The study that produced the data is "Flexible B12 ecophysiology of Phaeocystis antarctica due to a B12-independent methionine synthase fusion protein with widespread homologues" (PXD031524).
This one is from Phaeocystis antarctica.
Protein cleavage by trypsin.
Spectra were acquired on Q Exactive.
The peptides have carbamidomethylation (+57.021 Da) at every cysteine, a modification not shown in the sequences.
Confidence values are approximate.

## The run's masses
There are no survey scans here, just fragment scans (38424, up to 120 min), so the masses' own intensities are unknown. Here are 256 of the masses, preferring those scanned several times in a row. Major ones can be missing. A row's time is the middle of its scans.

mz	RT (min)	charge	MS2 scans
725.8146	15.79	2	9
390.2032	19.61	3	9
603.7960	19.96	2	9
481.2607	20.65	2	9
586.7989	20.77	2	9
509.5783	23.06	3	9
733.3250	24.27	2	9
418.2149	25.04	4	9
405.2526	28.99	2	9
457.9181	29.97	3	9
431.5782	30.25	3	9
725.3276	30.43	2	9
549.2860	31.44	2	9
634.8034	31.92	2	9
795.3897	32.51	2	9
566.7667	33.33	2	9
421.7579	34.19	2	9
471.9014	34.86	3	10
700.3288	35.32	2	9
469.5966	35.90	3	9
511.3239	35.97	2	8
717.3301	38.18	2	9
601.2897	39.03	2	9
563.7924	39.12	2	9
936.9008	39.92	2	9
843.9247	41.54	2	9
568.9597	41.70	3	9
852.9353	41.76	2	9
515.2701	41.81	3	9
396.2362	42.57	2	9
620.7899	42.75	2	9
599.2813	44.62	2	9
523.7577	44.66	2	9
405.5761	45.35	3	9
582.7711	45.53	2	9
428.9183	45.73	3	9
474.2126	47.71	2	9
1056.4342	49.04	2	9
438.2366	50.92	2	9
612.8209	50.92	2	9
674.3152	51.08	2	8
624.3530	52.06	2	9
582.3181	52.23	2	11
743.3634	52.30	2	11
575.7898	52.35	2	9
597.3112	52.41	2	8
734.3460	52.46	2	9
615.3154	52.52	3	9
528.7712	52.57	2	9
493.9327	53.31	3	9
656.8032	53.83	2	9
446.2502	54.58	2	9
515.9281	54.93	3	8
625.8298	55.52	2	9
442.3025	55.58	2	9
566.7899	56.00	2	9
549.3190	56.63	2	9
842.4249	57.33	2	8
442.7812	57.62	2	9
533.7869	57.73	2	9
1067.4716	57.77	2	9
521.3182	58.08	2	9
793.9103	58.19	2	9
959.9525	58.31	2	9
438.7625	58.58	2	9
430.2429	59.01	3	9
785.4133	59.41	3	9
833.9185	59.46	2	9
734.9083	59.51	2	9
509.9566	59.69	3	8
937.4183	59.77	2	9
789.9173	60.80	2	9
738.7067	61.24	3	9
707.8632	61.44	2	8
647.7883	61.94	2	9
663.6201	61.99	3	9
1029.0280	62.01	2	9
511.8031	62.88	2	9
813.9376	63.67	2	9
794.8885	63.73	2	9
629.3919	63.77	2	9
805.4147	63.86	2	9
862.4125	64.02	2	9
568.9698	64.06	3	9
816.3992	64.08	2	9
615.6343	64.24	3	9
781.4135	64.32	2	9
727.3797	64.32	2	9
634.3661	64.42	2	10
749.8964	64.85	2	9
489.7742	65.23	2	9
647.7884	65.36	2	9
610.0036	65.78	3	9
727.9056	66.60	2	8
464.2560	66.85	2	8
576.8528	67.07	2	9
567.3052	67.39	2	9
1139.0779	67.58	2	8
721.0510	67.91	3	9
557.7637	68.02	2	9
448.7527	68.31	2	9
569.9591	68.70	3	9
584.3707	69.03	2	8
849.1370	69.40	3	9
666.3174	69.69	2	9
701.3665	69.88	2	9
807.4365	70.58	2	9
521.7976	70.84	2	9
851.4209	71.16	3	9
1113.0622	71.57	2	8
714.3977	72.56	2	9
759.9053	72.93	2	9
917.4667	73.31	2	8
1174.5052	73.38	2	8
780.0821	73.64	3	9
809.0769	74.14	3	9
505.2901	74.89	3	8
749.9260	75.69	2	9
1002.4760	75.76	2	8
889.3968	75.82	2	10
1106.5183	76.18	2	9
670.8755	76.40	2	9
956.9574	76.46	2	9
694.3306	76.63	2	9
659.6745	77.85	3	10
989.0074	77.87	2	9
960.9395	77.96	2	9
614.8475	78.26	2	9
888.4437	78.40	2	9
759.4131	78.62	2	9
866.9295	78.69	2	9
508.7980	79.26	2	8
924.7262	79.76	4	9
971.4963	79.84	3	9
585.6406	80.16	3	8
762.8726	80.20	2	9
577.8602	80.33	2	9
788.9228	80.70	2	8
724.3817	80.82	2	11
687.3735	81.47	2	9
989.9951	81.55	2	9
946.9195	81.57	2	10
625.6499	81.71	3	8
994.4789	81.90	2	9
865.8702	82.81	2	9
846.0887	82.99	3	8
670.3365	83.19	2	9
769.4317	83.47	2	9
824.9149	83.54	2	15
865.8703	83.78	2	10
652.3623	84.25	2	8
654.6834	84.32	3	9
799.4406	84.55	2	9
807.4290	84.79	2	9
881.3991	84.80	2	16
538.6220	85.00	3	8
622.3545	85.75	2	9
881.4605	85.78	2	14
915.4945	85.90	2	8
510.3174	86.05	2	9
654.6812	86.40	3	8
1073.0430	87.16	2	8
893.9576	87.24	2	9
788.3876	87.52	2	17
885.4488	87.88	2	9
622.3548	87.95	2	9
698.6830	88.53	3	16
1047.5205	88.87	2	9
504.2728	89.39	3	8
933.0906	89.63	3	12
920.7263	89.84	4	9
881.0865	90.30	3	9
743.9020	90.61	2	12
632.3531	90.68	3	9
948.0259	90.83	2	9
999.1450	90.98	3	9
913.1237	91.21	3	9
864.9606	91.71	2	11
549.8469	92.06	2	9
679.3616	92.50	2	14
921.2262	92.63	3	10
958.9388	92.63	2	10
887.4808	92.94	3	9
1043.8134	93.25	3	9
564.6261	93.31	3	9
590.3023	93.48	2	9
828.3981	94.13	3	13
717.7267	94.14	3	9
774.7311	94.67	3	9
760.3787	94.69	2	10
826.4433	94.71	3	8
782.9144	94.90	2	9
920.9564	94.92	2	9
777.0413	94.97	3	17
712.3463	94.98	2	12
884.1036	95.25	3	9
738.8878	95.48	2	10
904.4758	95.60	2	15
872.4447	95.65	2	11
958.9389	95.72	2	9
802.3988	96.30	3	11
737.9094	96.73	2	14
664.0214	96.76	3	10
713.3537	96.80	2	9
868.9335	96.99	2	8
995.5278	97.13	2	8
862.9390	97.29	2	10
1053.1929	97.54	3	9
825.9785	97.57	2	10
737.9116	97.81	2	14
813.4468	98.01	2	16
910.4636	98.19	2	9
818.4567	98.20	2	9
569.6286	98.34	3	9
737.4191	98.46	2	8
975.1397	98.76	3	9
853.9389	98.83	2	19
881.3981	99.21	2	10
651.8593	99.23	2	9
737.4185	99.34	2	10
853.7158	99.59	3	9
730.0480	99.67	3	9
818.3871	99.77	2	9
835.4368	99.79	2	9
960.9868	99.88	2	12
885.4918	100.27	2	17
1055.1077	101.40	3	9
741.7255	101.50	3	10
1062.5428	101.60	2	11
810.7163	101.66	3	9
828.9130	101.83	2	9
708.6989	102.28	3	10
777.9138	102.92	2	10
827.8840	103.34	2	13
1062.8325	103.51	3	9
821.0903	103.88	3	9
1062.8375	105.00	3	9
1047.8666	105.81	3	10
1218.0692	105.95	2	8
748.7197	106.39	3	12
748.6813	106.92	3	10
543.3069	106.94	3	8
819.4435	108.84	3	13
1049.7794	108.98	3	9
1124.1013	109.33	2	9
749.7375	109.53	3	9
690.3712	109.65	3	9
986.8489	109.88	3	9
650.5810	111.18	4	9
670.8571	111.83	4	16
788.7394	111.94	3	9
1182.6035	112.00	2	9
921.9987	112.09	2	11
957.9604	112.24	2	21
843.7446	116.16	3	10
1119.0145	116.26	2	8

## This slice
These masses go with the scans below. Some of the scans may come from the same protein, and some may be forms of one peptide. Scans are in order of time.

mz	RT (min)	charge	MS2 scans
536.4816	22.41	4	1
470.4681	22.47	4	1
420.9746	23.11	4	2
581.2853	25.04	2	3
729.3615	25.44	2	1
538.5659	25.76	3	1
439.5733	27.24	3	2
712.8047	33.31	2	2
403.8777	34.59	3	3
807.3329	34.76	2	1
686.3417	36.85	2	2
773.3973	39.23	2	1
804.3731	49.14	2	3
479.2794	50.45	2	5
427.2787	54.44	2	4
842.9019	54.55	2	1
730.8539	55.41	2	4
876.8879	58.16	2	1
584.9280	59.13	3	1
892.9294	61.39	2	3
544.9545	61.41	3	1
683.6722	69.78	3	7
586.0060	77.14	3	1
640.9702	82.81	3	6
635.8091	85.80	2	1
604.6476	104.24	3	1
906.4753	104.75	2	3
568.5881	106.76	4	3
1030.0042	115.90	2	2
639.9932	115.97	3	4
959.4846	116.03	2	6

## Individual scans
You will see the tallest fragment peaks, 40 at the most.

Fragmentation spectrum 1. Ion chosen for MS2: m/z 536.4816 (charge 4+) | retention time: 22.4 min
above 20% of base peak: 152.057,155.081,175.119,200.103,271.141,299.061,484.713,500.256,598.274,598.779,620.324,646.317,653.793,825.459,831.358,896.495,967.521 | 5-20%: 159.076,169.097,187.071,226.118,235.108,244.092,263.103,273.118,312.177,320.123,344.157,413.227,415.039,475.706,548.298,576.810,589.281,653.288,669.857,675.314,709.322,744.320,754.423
Matches:
  FDGEQDQQGGLHSDESTHR, probability 99%
Fragment assignments: 175.119: y_1, 312.177: y_2, 413.227: y_3, 500.256: y_4, 744.320: y_6, 831.358: y_7, 484.713: y_8^2+, 598.274: y_11^2+, 263.103: b_2, 320.123: b_3, 475.706: y_8-H2O^2+, 653.793: y_12-NH3^2+, 235.108: a_2, 598.779: y_11^2+ M+1

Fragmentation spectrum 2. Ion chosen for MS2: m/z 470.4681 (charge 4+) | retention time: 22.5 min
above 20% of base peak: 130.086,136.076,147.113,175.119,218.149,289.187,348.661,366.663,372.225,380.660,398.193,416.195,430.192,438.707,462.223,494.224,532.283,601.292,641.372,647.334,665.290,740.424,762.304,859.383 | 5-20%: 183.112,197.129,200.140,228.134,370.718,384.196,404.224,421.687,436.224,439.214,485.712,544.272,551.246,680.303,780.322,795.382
Matches:
  KAHMM(diox)EVQINGGDM(ox)AAK, probability 55%
  KAHM(diox)MEVQINGGDM(ox)AAK, probability 30%
  anything else, probability 15%
Fragment assignments for the first candidate: 147.113: y_1, 218.149: y_2, 289.187: y_3, 436.224: y_4, 551.246: y_5, 665.290: y_7, 200.140: b_2, 380.660: b_6^2+, 859.383: b_7, 430.192: b_7^2+, 494.224: b_8^2+, 130.086: y_1-NH3, 372.225: y_4-CH4SO, 544.272: y_6-CH4SO, 601.292: y_7-CH4SO, 762.304: y_8-NH3, 183.112: b_2-NH3, 485.712: b_8-NH3^2+, 228.134: int(VQ)

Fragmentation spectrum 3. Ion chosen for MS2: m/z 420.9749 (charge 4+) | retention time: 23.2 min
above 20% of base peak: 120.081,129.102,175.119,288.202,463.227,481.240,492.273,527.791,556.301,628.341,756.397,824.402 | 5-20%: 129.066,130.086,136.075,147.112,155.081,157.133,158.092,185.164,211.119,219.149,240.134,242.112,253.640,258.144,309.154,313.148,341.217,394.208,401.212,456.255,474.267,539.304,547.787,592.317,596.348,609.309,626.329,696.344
Matches:
  EKPGSAGAARPNAGELR, probability 99%
Fragment assignments: 175.119: y_1, 288.202: y_2, 474.267: y_4, 756.397: y_7, 492.273: y_9^2+, 527.791: y_10^2+, 556.301: y_11^2+, 258.144: b_2, 158.092: y_1-NH3, 456.255: y_4-H2O, 547.787: y_11-NH3^2+, 626.329: y_13-H2O^2+, 240.134: b_2-H2O, 394.208: b_4-H2O, 481.240: b_5-H2O, 129.066: int(AG), 155.081: int(PG), 242.112: int(PGS), 313.148: int(PGSA)

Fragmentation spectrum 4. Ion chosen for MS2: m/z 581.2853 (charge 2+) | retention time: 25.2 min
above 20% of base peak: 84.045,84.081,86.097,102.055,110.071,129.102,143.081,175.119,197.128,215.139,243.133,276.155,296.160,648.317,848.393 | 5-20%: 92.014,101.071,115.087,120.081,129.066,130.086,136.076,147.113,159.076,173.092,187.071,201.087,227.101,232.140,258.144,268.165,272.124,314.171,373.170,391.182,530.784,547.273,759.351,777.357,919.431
Matches:
  ELAAETGVDEK, probability 99%
Fragment assignments: 147.113: y_1, 276.155: y_2, 391.182: y_3, 547.273: y_5, 648.317: y_6, 777.357: y_7, 848.393: y_8, 919.431: y_9, 243.133: b_2, 314.171: b_3, 129.102: y_1-H2O, 130.086: y_1-NH3, 258.144: y_2-H2O, 373.170: y_3-H2O, 759.351: y_7-H2O, 296.160: b_3-H2O, 102.055: a_1, 215.139: a_2, 115.087: int(AA-CO), 143.081: int(AA), 159.076: int(TG), 173.092: int(AE-CO), 201.087: int(AE), 272.124: int(AAE), 84.045: imm E-H2O, 84.081: imm K-NH3, 86.097: imm L/I

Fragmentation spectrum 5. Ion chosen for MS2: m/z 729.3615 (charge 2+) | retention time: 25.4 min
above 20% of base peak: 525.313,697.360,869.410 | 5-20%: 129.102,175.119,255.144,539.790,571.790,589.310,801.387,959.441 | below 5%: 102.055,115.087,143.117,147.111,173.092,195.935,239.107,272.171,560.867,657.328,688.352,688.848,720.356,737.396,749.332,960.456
Matches:
  ISDANRPDIGM(ox)PR, probability 90%
Fragment assignments: 175.119: y_1, 272.171: y_2, 589.310: y_5, 801.387: y_7, 571.790: y_10^2+, 657.328: b_6, 869.410: b_8, 255.144: y_2-NH3, 525.313: y_5-CH4SO, 737.396: y_7-CH4SO, 539.790: y_10-CH4SO^2+, 697.360: p-CH4SO^2+, 720.356: p-H2O^2+

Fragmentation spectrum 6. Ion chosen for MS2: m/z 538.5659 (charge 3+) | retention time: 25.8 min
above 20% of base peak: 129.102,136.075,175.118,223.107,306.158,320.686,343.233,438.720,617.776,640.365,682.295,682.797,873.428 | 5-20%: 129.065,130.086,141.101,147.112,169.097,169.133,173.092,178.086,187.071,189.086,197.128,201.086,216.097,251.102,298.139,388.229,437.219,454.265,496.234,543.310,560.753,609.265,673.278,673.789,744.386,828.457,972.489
Matches:
  SYENEDGERVEMR, probability 99%
Fragment assignments: 175.118: y_1, 306.158: y_2, 438.720: y_7^2+, 496.234: y_8^2+, 560.753: y_9^2+, 617.776: y_10^2+, 682.295: y_11^2+, 251.102: b_2, 609.265: y_10-NH3^2+, 673.789: y_11-NH3^2+, 223.107: a_2, 187.071: int(GE), 136.075: imm Y, 682.797: y_11^2+ M+1

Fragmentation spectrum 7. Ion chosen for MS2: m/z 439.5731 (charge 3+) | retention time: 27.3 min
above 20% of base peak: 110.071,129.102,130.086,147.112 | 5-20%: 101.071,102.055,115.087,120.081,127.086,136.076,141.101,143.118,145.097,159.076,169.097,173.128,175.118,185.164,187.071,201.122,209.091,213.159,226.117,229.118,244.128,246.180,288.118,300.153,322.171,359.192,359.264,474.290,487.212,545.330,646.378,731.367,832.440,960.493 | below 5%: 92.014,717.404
Matches:
  IDKQDATADIVK, probability 99%
Fragment assignments: 147.112: y_1, 246.180: y_2, 359.264: y_3, 474.290: y_4, 545.330: y_5, 646.378: y_6, 832.440: y_8, 960.493: y_9, 229.118: b_2, 129.102: y_1-H2O, 130.086: y_1-NH3, 201.122: a_2, 226.117: int(ATA-H2O), 244.128: int(ATA), 288.118: int(DAT), 300.153: int(ADI), 487.212: int(DKQD), 101.071: imm Q

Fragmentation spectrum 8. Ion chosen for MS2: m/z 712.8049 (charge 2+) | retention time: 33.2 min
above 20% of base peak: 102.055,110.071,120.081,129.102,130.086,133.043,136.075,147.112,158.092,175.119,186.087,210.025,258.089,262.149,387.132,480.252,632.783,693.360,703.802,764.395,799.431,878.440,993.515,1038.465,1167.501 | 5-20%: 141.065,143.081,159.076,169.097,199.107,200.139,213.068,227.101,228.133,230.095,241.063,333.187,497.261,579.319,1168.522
Matches:
  CPECNANVFASR, probability 99%
Fragment assignments: 175.119: y_1, 262.149: y_2, 333.187: y_3, 480.252: y_4, 579.319: y_5, 693.360: y_6, 764.395: y_7, 878.440: y_8, 1038.465: y_9, 1167.501: y_10, 632.783: y_11^2+, 258.089: b_2, 387.132: b_3, 158.092: y_1-NH3, 133.043: a_1, 230.095: a_2, 703.802: p-H2O^2+, 141.065: int(AS-H2O), 159.076: int(AS), 186.087: int(NA), 199.107: int(PE-CO), 227.101: int(PE), 102.055: imm E, 120.081: imm F

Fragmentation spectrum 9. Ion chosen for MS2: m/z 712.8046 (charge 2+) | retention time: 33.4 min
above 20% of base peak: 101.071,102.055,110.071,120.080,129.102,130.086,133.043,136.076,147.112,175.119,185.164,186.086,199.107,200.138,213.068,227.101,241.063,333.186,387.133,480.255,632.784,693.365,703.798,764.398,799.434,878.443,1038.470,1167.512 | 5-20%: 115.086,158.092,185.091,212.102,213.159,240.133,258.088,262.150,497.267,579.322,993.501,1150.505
Same precursor as scan 8 and at about the same time. Shared peaks include that scan's y_4, y_5, y_6, y_7, y_8, y_9, y_10 and y_11^2+.
Matches:
  CPECNANVFASR, probability 99%
Fragment assignments: 175.119: y_1, 262.150: y_2, 333.186: y_3, 480.255: y_4, 579.322: y_5, 693.365: y_6, 764.398: y_7, 878.443: y_8, 1038.470: y_9, 1167.512: y_10, 632.784: y_11^2+, 258.088: b_2, 387.133: b_3, 158.092: y_1-NH3, 1150.505: y_10-NH3, 133.043: a_1, 703.798: p-H2O^2+, 186.086: int(NA), 199.107: int(PE-CO), 227.101: int(PE), 102.055: imm E, 120.080: imm F

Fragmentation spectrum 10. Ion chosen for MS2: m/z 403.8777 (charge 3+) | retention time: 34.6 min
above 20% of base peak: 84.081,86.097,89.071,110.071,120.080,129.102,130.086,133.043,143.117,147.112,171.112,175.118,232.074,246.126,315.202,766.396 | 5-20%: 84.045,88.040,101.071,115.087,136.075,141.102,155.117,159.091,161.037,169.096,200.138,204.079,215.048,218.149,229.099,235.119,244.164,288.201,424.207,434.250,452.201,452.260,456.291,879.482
Matches:
  VACIGAWHPAK, probability 99%
Fragment assignments: 147.112: y_1, 218.149: y_2, 315.202: y_3, 452.260: y_4, 766.396: y_7, 879.482: y_8, 171.112: b_2, 129.102: y_1-H2O, 130.086: y_1-NH3, 200.138: y_2-H2O, 434.250: y_4-H2O, 143.117: a_2, 141.102: int(PA-CO), 169.096: int(PA), 204.079: int(AC-CO), 232.074: int(AC), 235.119: int(HP), 452.201: int(GAWH), 84.081: imm K-NH3, 86.097: imm L/I, 110.071: imm H, 133.043: imm C(cam), 159.091: imm W

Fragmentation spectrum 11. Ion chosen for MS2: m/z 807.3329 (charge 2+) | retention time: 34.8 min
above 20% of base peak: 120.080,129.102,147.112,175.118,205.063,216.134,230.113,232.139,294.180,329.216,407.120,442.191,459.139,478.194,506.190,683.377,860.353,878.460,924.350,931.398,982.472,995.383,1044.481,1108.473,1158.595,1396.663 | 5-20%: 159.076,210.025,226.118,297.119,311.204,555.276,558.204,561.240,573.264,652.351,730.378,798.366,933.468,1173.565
Matches:
  M(ox)GSDVIAPSDM(ox)MDGR, probability 50%
  M(ox)GSDVIAPSDMM(ox)DGR, probability 50%
Fragment assignments for the first candidate: 175.118: y_1, 232.139: y_2, 924.350: y_8, 995.383: y_9, 1108.473: y_10, 205.063: b_2, 407.120: b_4, 506.190: b_5, 561.240: y_5-CH4SO, 860.353: y_8-CH4SO, 442.191: b_5-CH4SO, 555.276: b_6-CH4SO, 478.194: a_5

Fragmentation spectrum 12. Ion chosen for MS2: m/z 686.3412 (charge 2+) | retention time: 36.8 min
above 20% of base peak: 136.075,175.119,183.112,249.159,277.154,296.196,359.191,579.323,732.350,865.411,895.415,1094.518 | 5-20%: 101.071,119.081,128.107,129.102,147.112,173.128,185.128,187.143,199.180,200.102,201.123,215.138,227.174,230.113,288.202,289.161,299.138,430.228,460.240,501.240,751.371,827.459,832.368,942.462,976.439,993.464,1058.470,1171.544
Matches:
  VTLYYGSQTPDK, probability 99%
Fragment assignments: 147.112: y_1, 359.191: y_3, 460.240: y_4, 732.350: y_7, 895.415: y_8, 1058.470: y_9, 201.123: b_2, 129.102: y_1-H2O, 183.112: b_2-H2O, 296.196: b_3-H2O, 173.128: a_2, 187.143: int(TL-CO), 215.138: int(TL), 230.113: int(QT), 249.159: int(LY-CO), 277.154: int(LY), 101.071: imm Q, 136.075: imm Y

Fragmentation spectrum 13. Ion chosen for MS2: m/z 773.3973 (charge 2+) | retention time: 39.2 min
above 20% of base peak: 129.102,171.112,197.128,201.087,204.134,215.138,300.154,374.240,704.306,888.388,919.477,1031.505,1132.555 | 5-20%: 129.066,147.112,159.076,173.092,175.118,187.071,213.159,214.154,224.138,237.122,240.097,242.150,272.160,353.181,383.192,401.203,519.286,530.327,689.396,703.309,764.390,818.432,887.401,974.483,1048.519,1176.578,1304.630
Matches:
  QLQQETEGLASVSR, probability 99%
Fragment assignments: 175.118: y_1, 519.286: y_5, 689.396: y_7, 818.432: y_8, 919.477: y_9, 1048.519: y_10, 1176.578: y_11, 1304.630: y_12, 242.150: b_2, 401.203: y_8-NH3^2+, 1031.505: y_10-NH3, 224.138: b_2-H2O, 353.181: b_3-NH3, 214.154: a_2, 764.390: p-H2O^2+, 272.160: int(LAS), 300.154: int(EGL)

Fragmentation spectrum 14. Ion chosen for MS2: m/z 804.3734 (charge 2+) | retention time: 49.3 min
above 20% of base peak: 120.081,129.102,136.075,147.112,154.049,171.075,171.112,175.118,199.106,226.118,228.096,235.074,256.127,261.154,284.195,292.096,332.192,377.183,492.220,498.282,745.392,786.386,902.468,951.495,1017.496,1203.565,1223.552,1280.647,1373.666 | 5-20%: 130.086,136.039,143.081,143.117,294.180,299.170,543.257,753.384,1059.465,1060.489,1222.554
Matches:
  SM(ox)GLGEDVPTLCANK, probability 99%
Fragment assignments: 147.112: y_1, 261.154: y_2, 332.192: y_3, 492.220: y_4, 902.468: y_8, 1017.496: y_9, 1203.565: y_11, 1373.666: y_13, 235.074: b_2, 292.096: b_3, 129.102: y_1-H2O, 130.086: y_1-NH3, 786.386: y_7-NH3, 171.075: b_2-CH4SO, 228.096: b_3-CH4SO, 143.117: int(GL-CO), 171.112: int(GL), 199.106: int(PT), 543.257: int(PTLCA)

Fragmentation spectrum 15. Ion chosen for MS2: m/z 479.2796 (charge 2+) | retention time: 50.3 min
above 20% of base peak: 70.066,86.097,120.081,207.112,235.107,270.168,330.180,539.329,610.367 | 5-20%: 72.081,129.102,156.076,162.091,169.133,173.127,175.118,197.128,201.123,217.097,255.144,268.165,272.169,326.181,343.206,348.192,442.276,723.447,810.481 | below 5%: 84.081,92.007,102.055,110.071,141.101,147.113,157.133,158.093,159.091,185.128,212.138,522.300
Matches:
  FSLAPVAPR, probability 99%
Fragment assignments: 175.118: y_1, 272.169: y_2, 343.206: y_3, 442.276: y_4, 539.329: y_5, 270.168: y_5^2+, 610.367: y_6, 723.447: y_7, 810.481: y_8, 235.107: b_2, 348.192: b_3, 158.093: y_1-NH3, 255.144: y_2-NH3, 326.181: y_3-NH3, 522.300: y_5-NH3, 217.097: b_2-H2O, 330.180: b_3-H2O, 207.112: a_2, 157.133: int(LA-CO), 169.133: int(PV-CO), 173.127: int(SL-CO), 185.128: int(LA), 197.128: int(PV), 201.123: int(SL), 268.165: int(APV), 70.066: imm P, 72.081: imm V, 86.097: imm L/I, 120.081: imm F

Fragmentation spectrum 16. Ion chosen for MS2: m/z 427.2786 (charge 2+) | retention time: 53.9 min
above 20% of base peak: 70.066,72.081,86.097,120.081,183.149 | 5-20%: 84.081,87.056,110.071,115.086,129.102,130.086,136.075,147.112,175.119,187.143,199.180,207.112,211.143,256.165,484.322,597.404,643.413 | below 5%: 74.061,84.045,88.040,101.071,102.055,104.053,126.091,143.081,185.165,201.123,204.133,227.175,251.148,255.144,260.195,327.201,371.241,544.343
Matches:
  PLVLNLGK, probability 50%
  anything else, probability 50%
Fragment assignments: 147.112: y_1, 204.133: y_2, 544.343: y_5, 643.413: y_6, 211.143: b_2, 129.102: y_1-H2O, 130.086: y_1-NH3, 183.149: a_2, 327.201: int(VLN), 70.066: imm P, 72.081: imm V, 84.081: imm K-NH3, 86.097: imm L/I, 87.056: imm N

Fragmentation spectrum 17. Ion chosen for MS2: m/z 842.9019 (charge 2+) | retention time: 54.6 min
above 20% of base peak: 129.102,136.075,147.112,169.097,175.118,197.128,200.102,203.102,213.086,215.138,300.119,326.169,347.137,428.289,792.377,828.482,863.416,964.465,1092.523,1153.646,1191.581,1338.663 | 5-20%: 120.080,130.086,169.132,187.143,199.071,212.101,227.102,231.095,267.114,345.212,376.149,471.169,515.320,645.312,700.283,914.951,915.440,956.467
Matches:
  AQM(ox)FVQTAFNCPVR, probability 99%
Fragment assignments: 175.118: y_1, 645.312: y_5, 792.377: y_6, 863.416: y_7, 964.465: y_8, 1092.523: y_9, 1191.581: y_10, 1338.663: y_11, 200.102: b_2, 347.137: b_3, 120.080: imm F

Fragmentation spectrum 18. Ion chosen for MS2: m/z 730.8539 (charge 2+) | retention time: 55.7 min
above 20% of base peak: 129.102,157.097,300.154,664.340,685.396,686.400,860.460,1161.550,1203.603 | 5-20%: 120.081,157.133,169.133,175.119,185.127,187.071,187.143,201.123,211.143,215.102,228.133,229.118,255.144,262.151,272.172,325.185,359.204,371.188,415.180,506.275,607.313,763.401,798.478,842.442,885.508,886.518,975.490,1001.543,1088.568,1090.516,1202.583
Matches:
  ADIADDPVGTFSPR, probability 99%
Fragment assignments: 175.119: y_1, 272.172: y_2, 359.204: y_3, 506.275: y_4, 607.313: y_5, 664.340: y_6, 763.401: y_7, 860.460: y_8, 975.490: y_9, 1090.516: y_10, 1161.550: y_11, 187.071: b_2, 300.154: b_3, 371.188: b_4, 255.144: y_2-NH3, 842.442: y_8-H2O, 129.102: int(VG-CO), 157.097: int(VG), 157.133: int(IA-CO), 185.127: int(IA), 201.123: int(DI-CO), 229.118: int(DI), 415.180: int(DIAD), 120.081: imm F

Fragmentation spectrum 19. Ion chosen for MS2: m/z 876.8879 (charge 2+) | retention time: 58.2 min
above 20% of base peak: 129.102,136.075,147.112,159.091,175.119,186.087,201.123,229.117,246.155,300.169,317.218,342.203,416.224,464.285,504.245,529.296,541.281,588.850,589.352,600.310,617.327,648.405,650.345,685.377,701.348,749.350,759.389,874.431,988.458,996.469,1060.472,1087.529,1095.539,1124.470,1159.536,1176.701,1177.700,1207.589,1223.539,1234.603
Matches:
  ANADM(ox)FVNDAFGTAHR, probability 99%
Fragment assignments: 175.119: y_1, 541.281: y_5, 759.389: y_7, 988.458: y_9, 1087.529: y_10, 1234.603: y_11, 186.087: b_2

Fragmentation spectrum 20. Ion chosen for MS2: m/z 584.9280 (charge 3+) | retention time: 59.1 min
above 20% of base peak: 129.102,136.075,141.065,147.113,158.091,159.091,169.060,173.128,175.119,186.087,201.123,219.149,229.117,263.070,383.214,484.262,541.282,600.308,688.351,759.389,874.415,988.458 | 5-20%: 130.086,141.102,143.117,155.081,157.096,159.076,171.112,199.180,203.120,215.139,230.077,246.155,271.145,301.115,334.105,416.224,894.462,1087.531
Same neutral mass as scan 19, in a different charge state. Shared peaks include that scan's b_2, y_1, y_5, y_7, y_9 and y_10.
Matches:
  ANADM(ox)FVNDAFGTAHR, probability 99%
Fragment assignments: 175.119: y_1, 383.214: y_3, 484.262: y_4, 541.282: y_5, 271.145: y_5^2+, 688.351: y_6, 759.389: y_7, 874.415: y_8, 988.458: y_9, 1087.531: y_10, 186.087: b_2, 169.060: b_2-NH3, 158.091: a_2, 141.065: int(GT-H2O), 159.076: int(GT), 230.077: int(ND), 263.070: int(DM(ox)), 301.115: int(NAD), 334.105: int(ADM(ox))

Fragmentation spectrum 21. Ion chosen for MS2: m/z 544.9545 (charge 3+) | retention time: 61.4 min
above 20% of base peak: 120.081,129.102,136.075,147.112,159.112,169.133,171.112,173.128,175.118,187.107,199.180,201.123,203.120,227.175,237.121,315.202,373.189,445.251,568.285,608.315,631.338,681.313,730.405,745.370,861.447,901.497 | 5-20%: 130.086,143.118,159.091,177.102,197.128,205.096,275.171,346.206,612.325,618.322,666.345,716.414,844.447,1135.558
Matches:
  SITPVGSFVHYGNVR, probability 99%
Fragment assignments: 175.118: y_1, 445.251: y_4, 608.315: y_5, 745.370: y_6, 373.189: y_6^2+, 844.447: y_7, 1135.558: y_10, 568.285: y_10^2+, 666.345: y_12^2+, 201.123: b_2, 173.128: a_2, 120.081: imm F, 136.075: imm Y

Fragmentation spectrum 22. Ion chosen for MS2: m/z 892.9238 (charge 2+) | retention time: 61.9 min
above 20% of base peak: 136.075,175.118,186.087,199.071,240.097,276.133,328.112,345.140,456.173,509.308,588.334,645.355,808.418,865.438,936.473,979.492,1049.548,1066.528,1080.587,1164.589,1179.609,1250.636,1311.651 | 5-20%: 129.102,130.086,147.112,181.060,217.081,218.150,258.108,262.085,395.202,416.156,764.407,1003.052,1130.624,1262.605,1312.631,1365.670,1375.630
Matches:
  ESEQFDLAGYGPSSVAK, probability 99%
Fragment assignments: 147.112: y_1, 218.150: y_2, 588.334: y_6, 645.355: y_7, 808.418: y_8, 865.438: y_9, 936.473: y_10, 1164.589: y_12, 1311.651: y_13, 217.081: b_2, 129.102: y_1-H2O, 130.086: y_1-NH3, 199.071: b_2-H2O, 328.112: b_3-H2O, 456.173: b_4-H2O, 240.097: int(EQ-H2O), 258.108: int(EQ), 276.133: int(QF), 345.140: int(SEQ), 136.075: imm Y

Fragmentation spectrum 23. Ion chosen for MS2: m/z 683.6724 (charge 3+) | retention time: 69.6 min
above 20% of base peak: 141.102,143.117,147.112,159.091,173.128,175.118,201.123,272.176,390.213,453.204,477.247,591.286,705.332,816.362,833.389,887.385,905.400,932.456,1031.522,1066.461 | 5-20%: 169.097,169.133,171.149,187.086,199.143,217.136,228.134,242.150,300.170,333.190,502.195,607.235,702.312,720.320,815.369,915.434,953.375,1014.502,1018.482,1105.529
Matches: unidentified

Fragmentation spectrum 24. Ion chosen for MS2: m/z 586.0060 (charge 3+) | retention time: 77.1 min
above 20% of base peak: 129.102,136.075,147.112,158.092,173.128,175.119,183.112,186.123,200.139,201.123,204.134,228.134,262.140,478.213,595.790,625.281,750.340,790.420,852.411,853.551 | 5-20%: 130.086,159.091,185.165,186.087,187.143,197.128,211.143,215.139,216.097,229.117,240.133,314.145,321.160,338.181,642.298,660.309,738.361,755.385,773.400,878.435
Matches:
  NAQLGSFGKPLVLNLGK, probability 90%
Fragment assignments: 147.112: y_1, 204.134: y_2, 853.551: y_8, 186.087: b_2, 314.145: b_3, 129.102: y_1-H2O, 130.086: y_1-NH3, 186.123: y_2-H2O, 158.092: a_2
Probably co-isolated: QVPHGGTLINLFSEDK, charge 3, m/z 585.64; its peaks: 228.134: b_2, 262.140: y_2, 478.213: y_4, 625.281: y_5, 738.361: y_6, 790.420: b_8, 852.411: y_7

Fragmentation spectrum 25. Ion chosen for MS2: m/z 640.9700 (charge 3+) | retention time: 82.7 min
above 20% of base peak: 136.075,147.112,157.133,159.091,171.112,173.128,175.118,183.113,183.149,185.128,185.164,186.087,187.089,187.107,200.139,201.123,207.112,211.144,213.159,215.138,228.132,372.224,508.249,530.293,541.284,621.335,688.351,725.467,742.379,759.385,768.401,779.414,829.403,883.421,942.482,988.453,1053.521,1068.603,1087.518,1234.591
Relative to scan 20, this peptide measures about 168.13 Da heavier. The peaks in common include scan 20's y_1, y_5, y_6, y_7, y_9 and y_10.
Matches:
  LAANADMFVNDAFGTAHR, probability 90%
Fragment assignments: 175.118: y_1, 541.284: y_5, 688.351: y_6, 759.385: y_7, 988.453: y_9, 1087.518: y_10, 1234.591: y_11, 185.128: b_2, 157.133: a_2
Probably co-isolated: HQEIIFPILSPDPATNK, charge 3, m/z 640.68; its peaks: 147.112: y_1, 508.249: b_4, 530.293: y_5, 621.335: b_5, 768.401: b_6, 829.403: y_8, 942.482: y_9

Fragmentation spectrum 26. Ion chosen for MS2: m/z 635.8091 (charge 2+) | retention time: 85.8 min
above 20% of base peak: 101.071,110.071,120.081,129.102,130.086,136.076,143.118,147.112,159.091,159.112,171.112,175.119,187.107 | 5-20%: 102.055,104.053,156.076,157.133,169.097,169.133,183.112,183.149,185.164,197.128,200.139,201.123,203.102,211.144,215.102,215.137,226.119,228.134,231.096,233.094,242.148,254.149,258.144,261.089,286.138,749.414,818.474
Matches:
  VDFCVNLFEK, probability 90%
Fragment assignments: 147.112: y_1, 749.414: y_6, 215.102: b_2, 129.102: y_1-H2O, 130.086: y_1-NH3, 258.144: y_2-H2O, 187.107: a_2, 102.055: imm E, 120.081: imm F

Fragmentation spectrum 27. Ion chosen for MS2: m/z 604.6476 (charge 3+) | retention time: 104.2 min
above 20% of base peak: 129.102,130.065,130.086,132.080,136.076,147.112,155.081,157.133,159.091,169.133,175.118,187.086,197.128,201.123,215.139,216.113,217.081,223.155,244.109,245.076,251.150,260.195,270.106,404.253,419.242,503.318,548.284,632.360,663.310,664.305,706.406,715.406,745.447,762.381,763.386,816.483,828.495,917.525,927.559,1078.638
Matches:
  GWGPDPVWTALEVGSIK, probability 99%
Fragment assignments: 147.112: y_1, 260.195: y_2, 404.253: y_4, 503.318: y_5, 632.360: y_6, 745.447: y_7, 816.483: y_8, 917.525: y_9, 244.109: b_2, 129.102: y_1-H2O, 130.086: y_1-NH3, 216.113: a_2, 270.106: int(GPD), 159.091: imm W

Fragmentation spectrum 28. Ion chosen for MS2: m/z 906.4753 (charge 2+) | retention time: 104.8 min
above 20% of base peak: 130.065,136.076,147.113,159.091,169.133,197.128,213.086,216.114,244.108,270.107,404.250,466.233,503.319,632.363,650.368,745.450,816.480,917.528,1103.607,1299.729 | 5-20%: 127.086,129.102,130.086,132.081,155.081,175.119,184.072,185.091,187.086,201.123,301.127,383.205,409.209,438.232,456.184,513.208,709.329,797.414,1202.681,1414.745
The same neutral mass as scan 27, in a different charge state. Recurring here: scan 27's b_2, y_1, y_4, y_5, y_6, y_7, y_8 and y_9.
Matches:
  GWGPDPVWTALEVGSIK, probability 90%
Fragment assignments: 147.113: y_1, 404.250: y_4, 503.319: y_5, 632.363: y_6, 745.450: y_7, 816.480: y_8, 917.528: y_9, 1103.607: y_10, 1202.681: y_11, 1299.729: y_12, 650.368: y_12^2+, 1414.745: y_13, 244.108: b_2, 301.127: b_3, 513.208: b_5, 709.329: b_7, 129.102: y_1-H2O, 130.086: y_1-NH3, 216.114: a_2, 127.086: int(GP-CO), 155.081: int(GP), 169.133: int(PV-CO), 185.091: int(PD-CO), 197.128: int(PV), 201.123: int(SI), 213.086: int(PD), 270.107: int(GPD), 383.205: int(PVW), 409.209: int(PDPV), 456.184: int(WGPD), 159.091: imm W

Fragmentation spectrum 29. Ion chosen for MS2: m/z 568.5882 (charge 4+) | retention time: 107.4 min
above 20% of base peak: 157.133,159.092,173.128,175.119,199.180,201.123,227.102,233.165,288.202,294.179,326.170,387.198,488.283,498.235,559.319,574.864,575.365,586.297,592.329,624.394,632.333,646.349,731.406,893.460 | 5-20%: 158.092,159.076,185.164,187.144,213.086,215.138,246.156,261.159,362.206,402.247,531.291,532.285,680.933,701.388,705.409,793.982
Matches:
  FLTLVKPVLHVLPEVAQPDR, probability 90%
Fragment assignments: 175.119: y_1, 387.198: y_3, 586.297: y_5, 261.159: b_2, 362.206: b_3, 574.864: b_10^2+, 624.394: b_11^2+, 680.933: b_12^2+, 793.982: b_14^2+, 158.092: y_1-NH3, 498.235: y_4-NH3, 233.165: a_2, 326.170: int(PEV)

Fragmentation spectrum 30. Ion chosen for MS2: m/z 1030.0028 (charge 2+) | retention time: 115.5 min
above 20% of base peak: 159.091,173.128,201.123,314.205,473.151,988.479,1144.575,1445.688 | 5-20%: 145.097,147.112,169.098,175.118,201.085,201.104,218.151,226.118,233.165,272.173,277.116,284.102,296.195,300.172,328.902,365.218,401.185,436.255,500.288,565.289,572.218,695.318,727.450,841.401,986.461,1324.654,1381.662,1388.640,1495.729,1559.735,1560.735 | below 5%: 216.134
Matches:
  TVIWNGPM(ox)GVFEFEAFAK, probability 99%
Fragment assignments: 147.112: y_1, 218.151: y_2, 365.218: y_3, 436.255: y_4, 565.289: y_5, 841.401: y_7, 988.479: y_8, 1144.575: y_10, 1388.640: y_12, 1445.688: y_13, 1559.735: y_14, 201.123: b_2, 314.205: b_3, 500.288: b_4, 1324.654: y_12-CH4SO, 1495.729: y_14-CH4SO, 296.195: b_3-H2O, 173.128: a_2, 201.085: int(EA), 272.173: int(IW-CO), 277.116: int(FE), 300.172: int(IW), 401.185: int(PM(ox)GV), 159.091: imm W, 1560.735: y_14 M+1

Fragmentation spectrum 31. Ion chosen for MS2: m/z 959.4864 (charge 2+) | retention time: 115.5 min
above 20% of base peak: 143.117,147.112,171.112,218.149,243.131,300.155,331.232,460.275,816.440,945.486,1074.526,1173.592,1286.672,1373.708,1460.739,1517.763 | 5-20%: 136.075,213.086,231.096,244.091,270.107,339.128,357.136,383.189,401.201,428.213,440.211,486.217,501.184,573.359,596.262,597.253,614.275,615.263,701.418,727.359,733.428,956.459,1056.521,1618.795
Matches:
  GLETGSSLVEEDQLELAK, probability 99%
Fragment assignments: 147.112: y_1, 218.149: y_2, 331.232: y_3, 460.275: y_4, 573.359: y_5, 701.418: y_6, 816.440: y_7, 945.486: y_8, 1074.526: y_9, 1173.592: y_10, 1286.672: y_11, 1373.708: y_12, 1460.739: y_13, 1517.763: y_14, 1618.795: y_15, 171.112: b_2, 300.155: b_3, 401.201: b_4, 1056.521: y_9-H2O, 383.189: b_4-H2O, 440.211: b_5-H2O, 614.275: b_7-H2O, 727.359: b_8-H2O, 143.117: a_2, 213.086: int(ET-H2O), 231.096: int(ET), 243.131: int(LE), 244.091: int(DQ), 486.217: int(EDQL)

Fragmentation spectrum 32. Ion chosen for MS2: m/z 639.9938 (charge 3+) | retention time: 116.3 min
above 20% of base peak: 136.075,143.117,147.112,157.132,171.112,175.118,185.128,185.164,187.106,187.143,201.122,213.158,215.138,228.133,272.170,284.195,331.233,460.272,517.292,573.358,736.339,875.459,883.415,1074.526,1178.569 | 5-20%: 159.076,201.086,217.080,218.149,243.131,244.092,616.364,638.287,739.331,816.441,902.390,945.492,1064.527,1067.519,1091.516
The same neutral mass as scan 31, in a different charge state. The peaks in common include scan 31's y_1, y_2, y_3, y_4, y_5, y_7, y_8 and y_9.
Matches:
  GLETGSSLVEEDQLELAK, probability 99%
Fragment assignments: 147.112: y_1, 218.149: y_2, 331.233: y_3, 460.272: y_4, 573.358: y_5, 816.441: y_7, 945.492: y_8, 1074.526: y_9, 171.112: b_2, 201.122: y_2-NH3, 143.117: a_2

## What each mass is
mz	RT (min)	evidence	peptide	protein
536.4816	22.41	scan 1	FDGEQDQQGGLHSDESTHR	Prolyl 4-hydroxylase alpha subunit Fe(2+) 2OG dioxygenase domain-containing protein (A0A7S0HFM5)
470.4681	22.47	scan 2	KAHMM(diox)EVQINGGDM(ox)AAK (site uncertain)	Ribosomal protein L3 (A0A7S0NGC1)
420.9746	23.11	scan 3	EKPGSAGAARPNAGELR	Translation initiation factor IF-2, chloroplastic (A0A7S0F1A9)
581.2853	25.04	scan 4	ELAAETGVDEK	FAD-binding FR-type domain-containing protein (A0A7S0I6K3)
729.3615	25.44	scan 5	ISDANRPDIGM(ox)PR	AMP-dependent synthetase/ligase domain-containing protein (A0A7S0E7J9)
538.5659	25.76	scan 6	SYENEDGERVEMR	Uncharacterized protein (A0A7S0E296)
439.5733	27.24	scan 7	IDKQDATADIVK	Translation initiation factor IF-2, chloroplastic (A0A7S0F1A9)
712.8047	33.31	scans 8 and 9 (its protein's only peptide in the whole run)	CPECNANVFASR	RanBP2-type domain-containing protein (A0A7S0HDP1) (rests on one peptide)
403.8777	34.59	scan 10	VACIGAWHPAK	Ribosomal protein L3 (A0A7S0NGC1)
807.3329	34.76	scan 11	M(ox)GSDVIAPSDM(ox)MDGR (site uncertain)	Delta-aminolevulinic acid dehydratase (A0A7S0EJM0)
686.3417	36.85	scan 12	VTLYYGSQTPDK	FAD-binding FR-type domain-containing protein (A0A7S0I6K3)
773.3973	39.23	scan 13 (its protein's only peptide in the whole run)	QLQQETEGLASVSR	cGMP-dependent protein kinase (A0A7S0I3B5) (rests on one peptide)
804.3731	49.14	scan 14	SM(ox)GLGEDVPTLCANK	AMP-dependent synthetase/ligase domain-containing protein (A0A7S0E7J9)
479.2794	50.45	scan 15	FSLAPVAPR	Phosphoglycerate kinase (A0A7S0F4H3)
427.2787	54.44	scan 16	PLVLNLGK (only a guess)	Uncharacterized protein (A0A7S0NFG9), if the peptide is right
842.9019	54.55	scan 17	AQM(ox)FVQTAFNCPVR	AMP-dependent synthetase/ligase domain-containing protein (A0A7S0E7J9)
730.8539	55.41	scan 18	ADIADDPVGTFSPR	Delta-aminolevulinic acid dehydratase (A0A7S0EJM0)
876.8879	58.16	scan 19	ANADM(ox)FVNDAFGTAHR	Phosphoglycerate kinase (A0A7S0F4H3)
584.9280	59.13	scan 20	ANADM(ox)FVNDAFGTAHR	Phosphoglycerate kinase (A0A7S0F4H3)
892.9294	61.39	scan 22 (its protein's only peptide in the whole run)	ESEQFDLAGYGPSSVAK	Uncharacterized protein (A0A7S0HNG7) (rests on one peptide)
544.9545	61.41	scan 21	SITPVGSFVHYGNVR	Ribosomal protein L3 (A0A7S0NGC1)
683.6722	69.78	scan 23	no label	-
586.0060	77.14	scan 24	NAQLGSFGKPLVLNLGK	Uncharacterized protein (A0A7S0NFG9)
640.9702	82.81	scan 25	LAANADMFVNDAFGTAHR	Phosphoglycerate kinase (A0A7S0F4H3)
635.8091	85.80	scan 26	VDFCVNLFEK	Ribosomal protein L3 (A0A7S0NGC1)
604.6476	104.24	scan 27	GWGPDPVWTALEVGSIK	FAD-binding FR-type domain-containing protein (A0A7S0I6K3)
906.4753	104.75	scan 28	GWGPDPVWTALEVGSIK	FAD-binding FR-type domain-containing protein (A0A7S0I6K3)
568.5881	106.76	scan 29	FLTLVKPVLHVLPEVAQPDR	Translocon Sec61/SecY plug domain-containing protein (A0A7S0E7Q3)
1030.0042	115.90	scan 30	TVIWNGPM(ox)GVFEFEAFAK	Phosphoglycerate kinase (A0A7S0F4H3)
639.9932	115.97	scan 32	GLETGSSLVEEDQLELAK	Phosphoglycerate kinase (A0A7S0F4H3)
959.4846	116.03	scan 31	GLETGSSLVEEDQLELAK	Phosphoglycerate kinase (A0A7S0F4H3)

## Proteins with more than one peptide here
- Scans 2, 10, 21 and 26: 4 peptides of Ribosomal protein L3 (PANT1444_LOCUS20510, A0A7S0NGC1). These scans cover residues 175-201, 249-259 and 304-318 of its 389 residues.
- Scans 3 and 7: 2 peptides of Translation initiation factor IF-2, chloroplastic (PANT1444_LOCUS15915, A0A7S0F1A9). These scans cover residues 134-150 and 407-418 of its 749 residues.
- Scans 4, 12, 27 and 28: 3 peptides of FAD-binding FR-type domain-containing protein (PANT1444_LOCUS22166, A0A7S0I6K3). These scans cover residues 48-64, 193-204 and 269-279 of its 285 residues.
- Scans 5, 14 and 17: 3 peptides of AMP-dependent synthetase/ligase domain-containing protein (PANT1444_LOCUS4078, A0A7S0E7J9). These scans cover residues 57-70, 116-128 and 249-263 of its 329 residues.
- Scans 11 and 18: 2 peptides of Delta-aminolevulinic acid dehydratase (PANT1444_LOCUS9313, A0A7S0EJM0). These scans cover residues 36-49 and 220-234 of its 391 residues.
- Scans 15, 19, 20, 25, 30, 31 and 32: 5 peptides of Phosphoglycerate kinase (PANT1444_LOCUS16923, A0A7S0F4H3). These scans cover residues 109-117, 172-189, 269-286 and 351-368 of its 436 residues.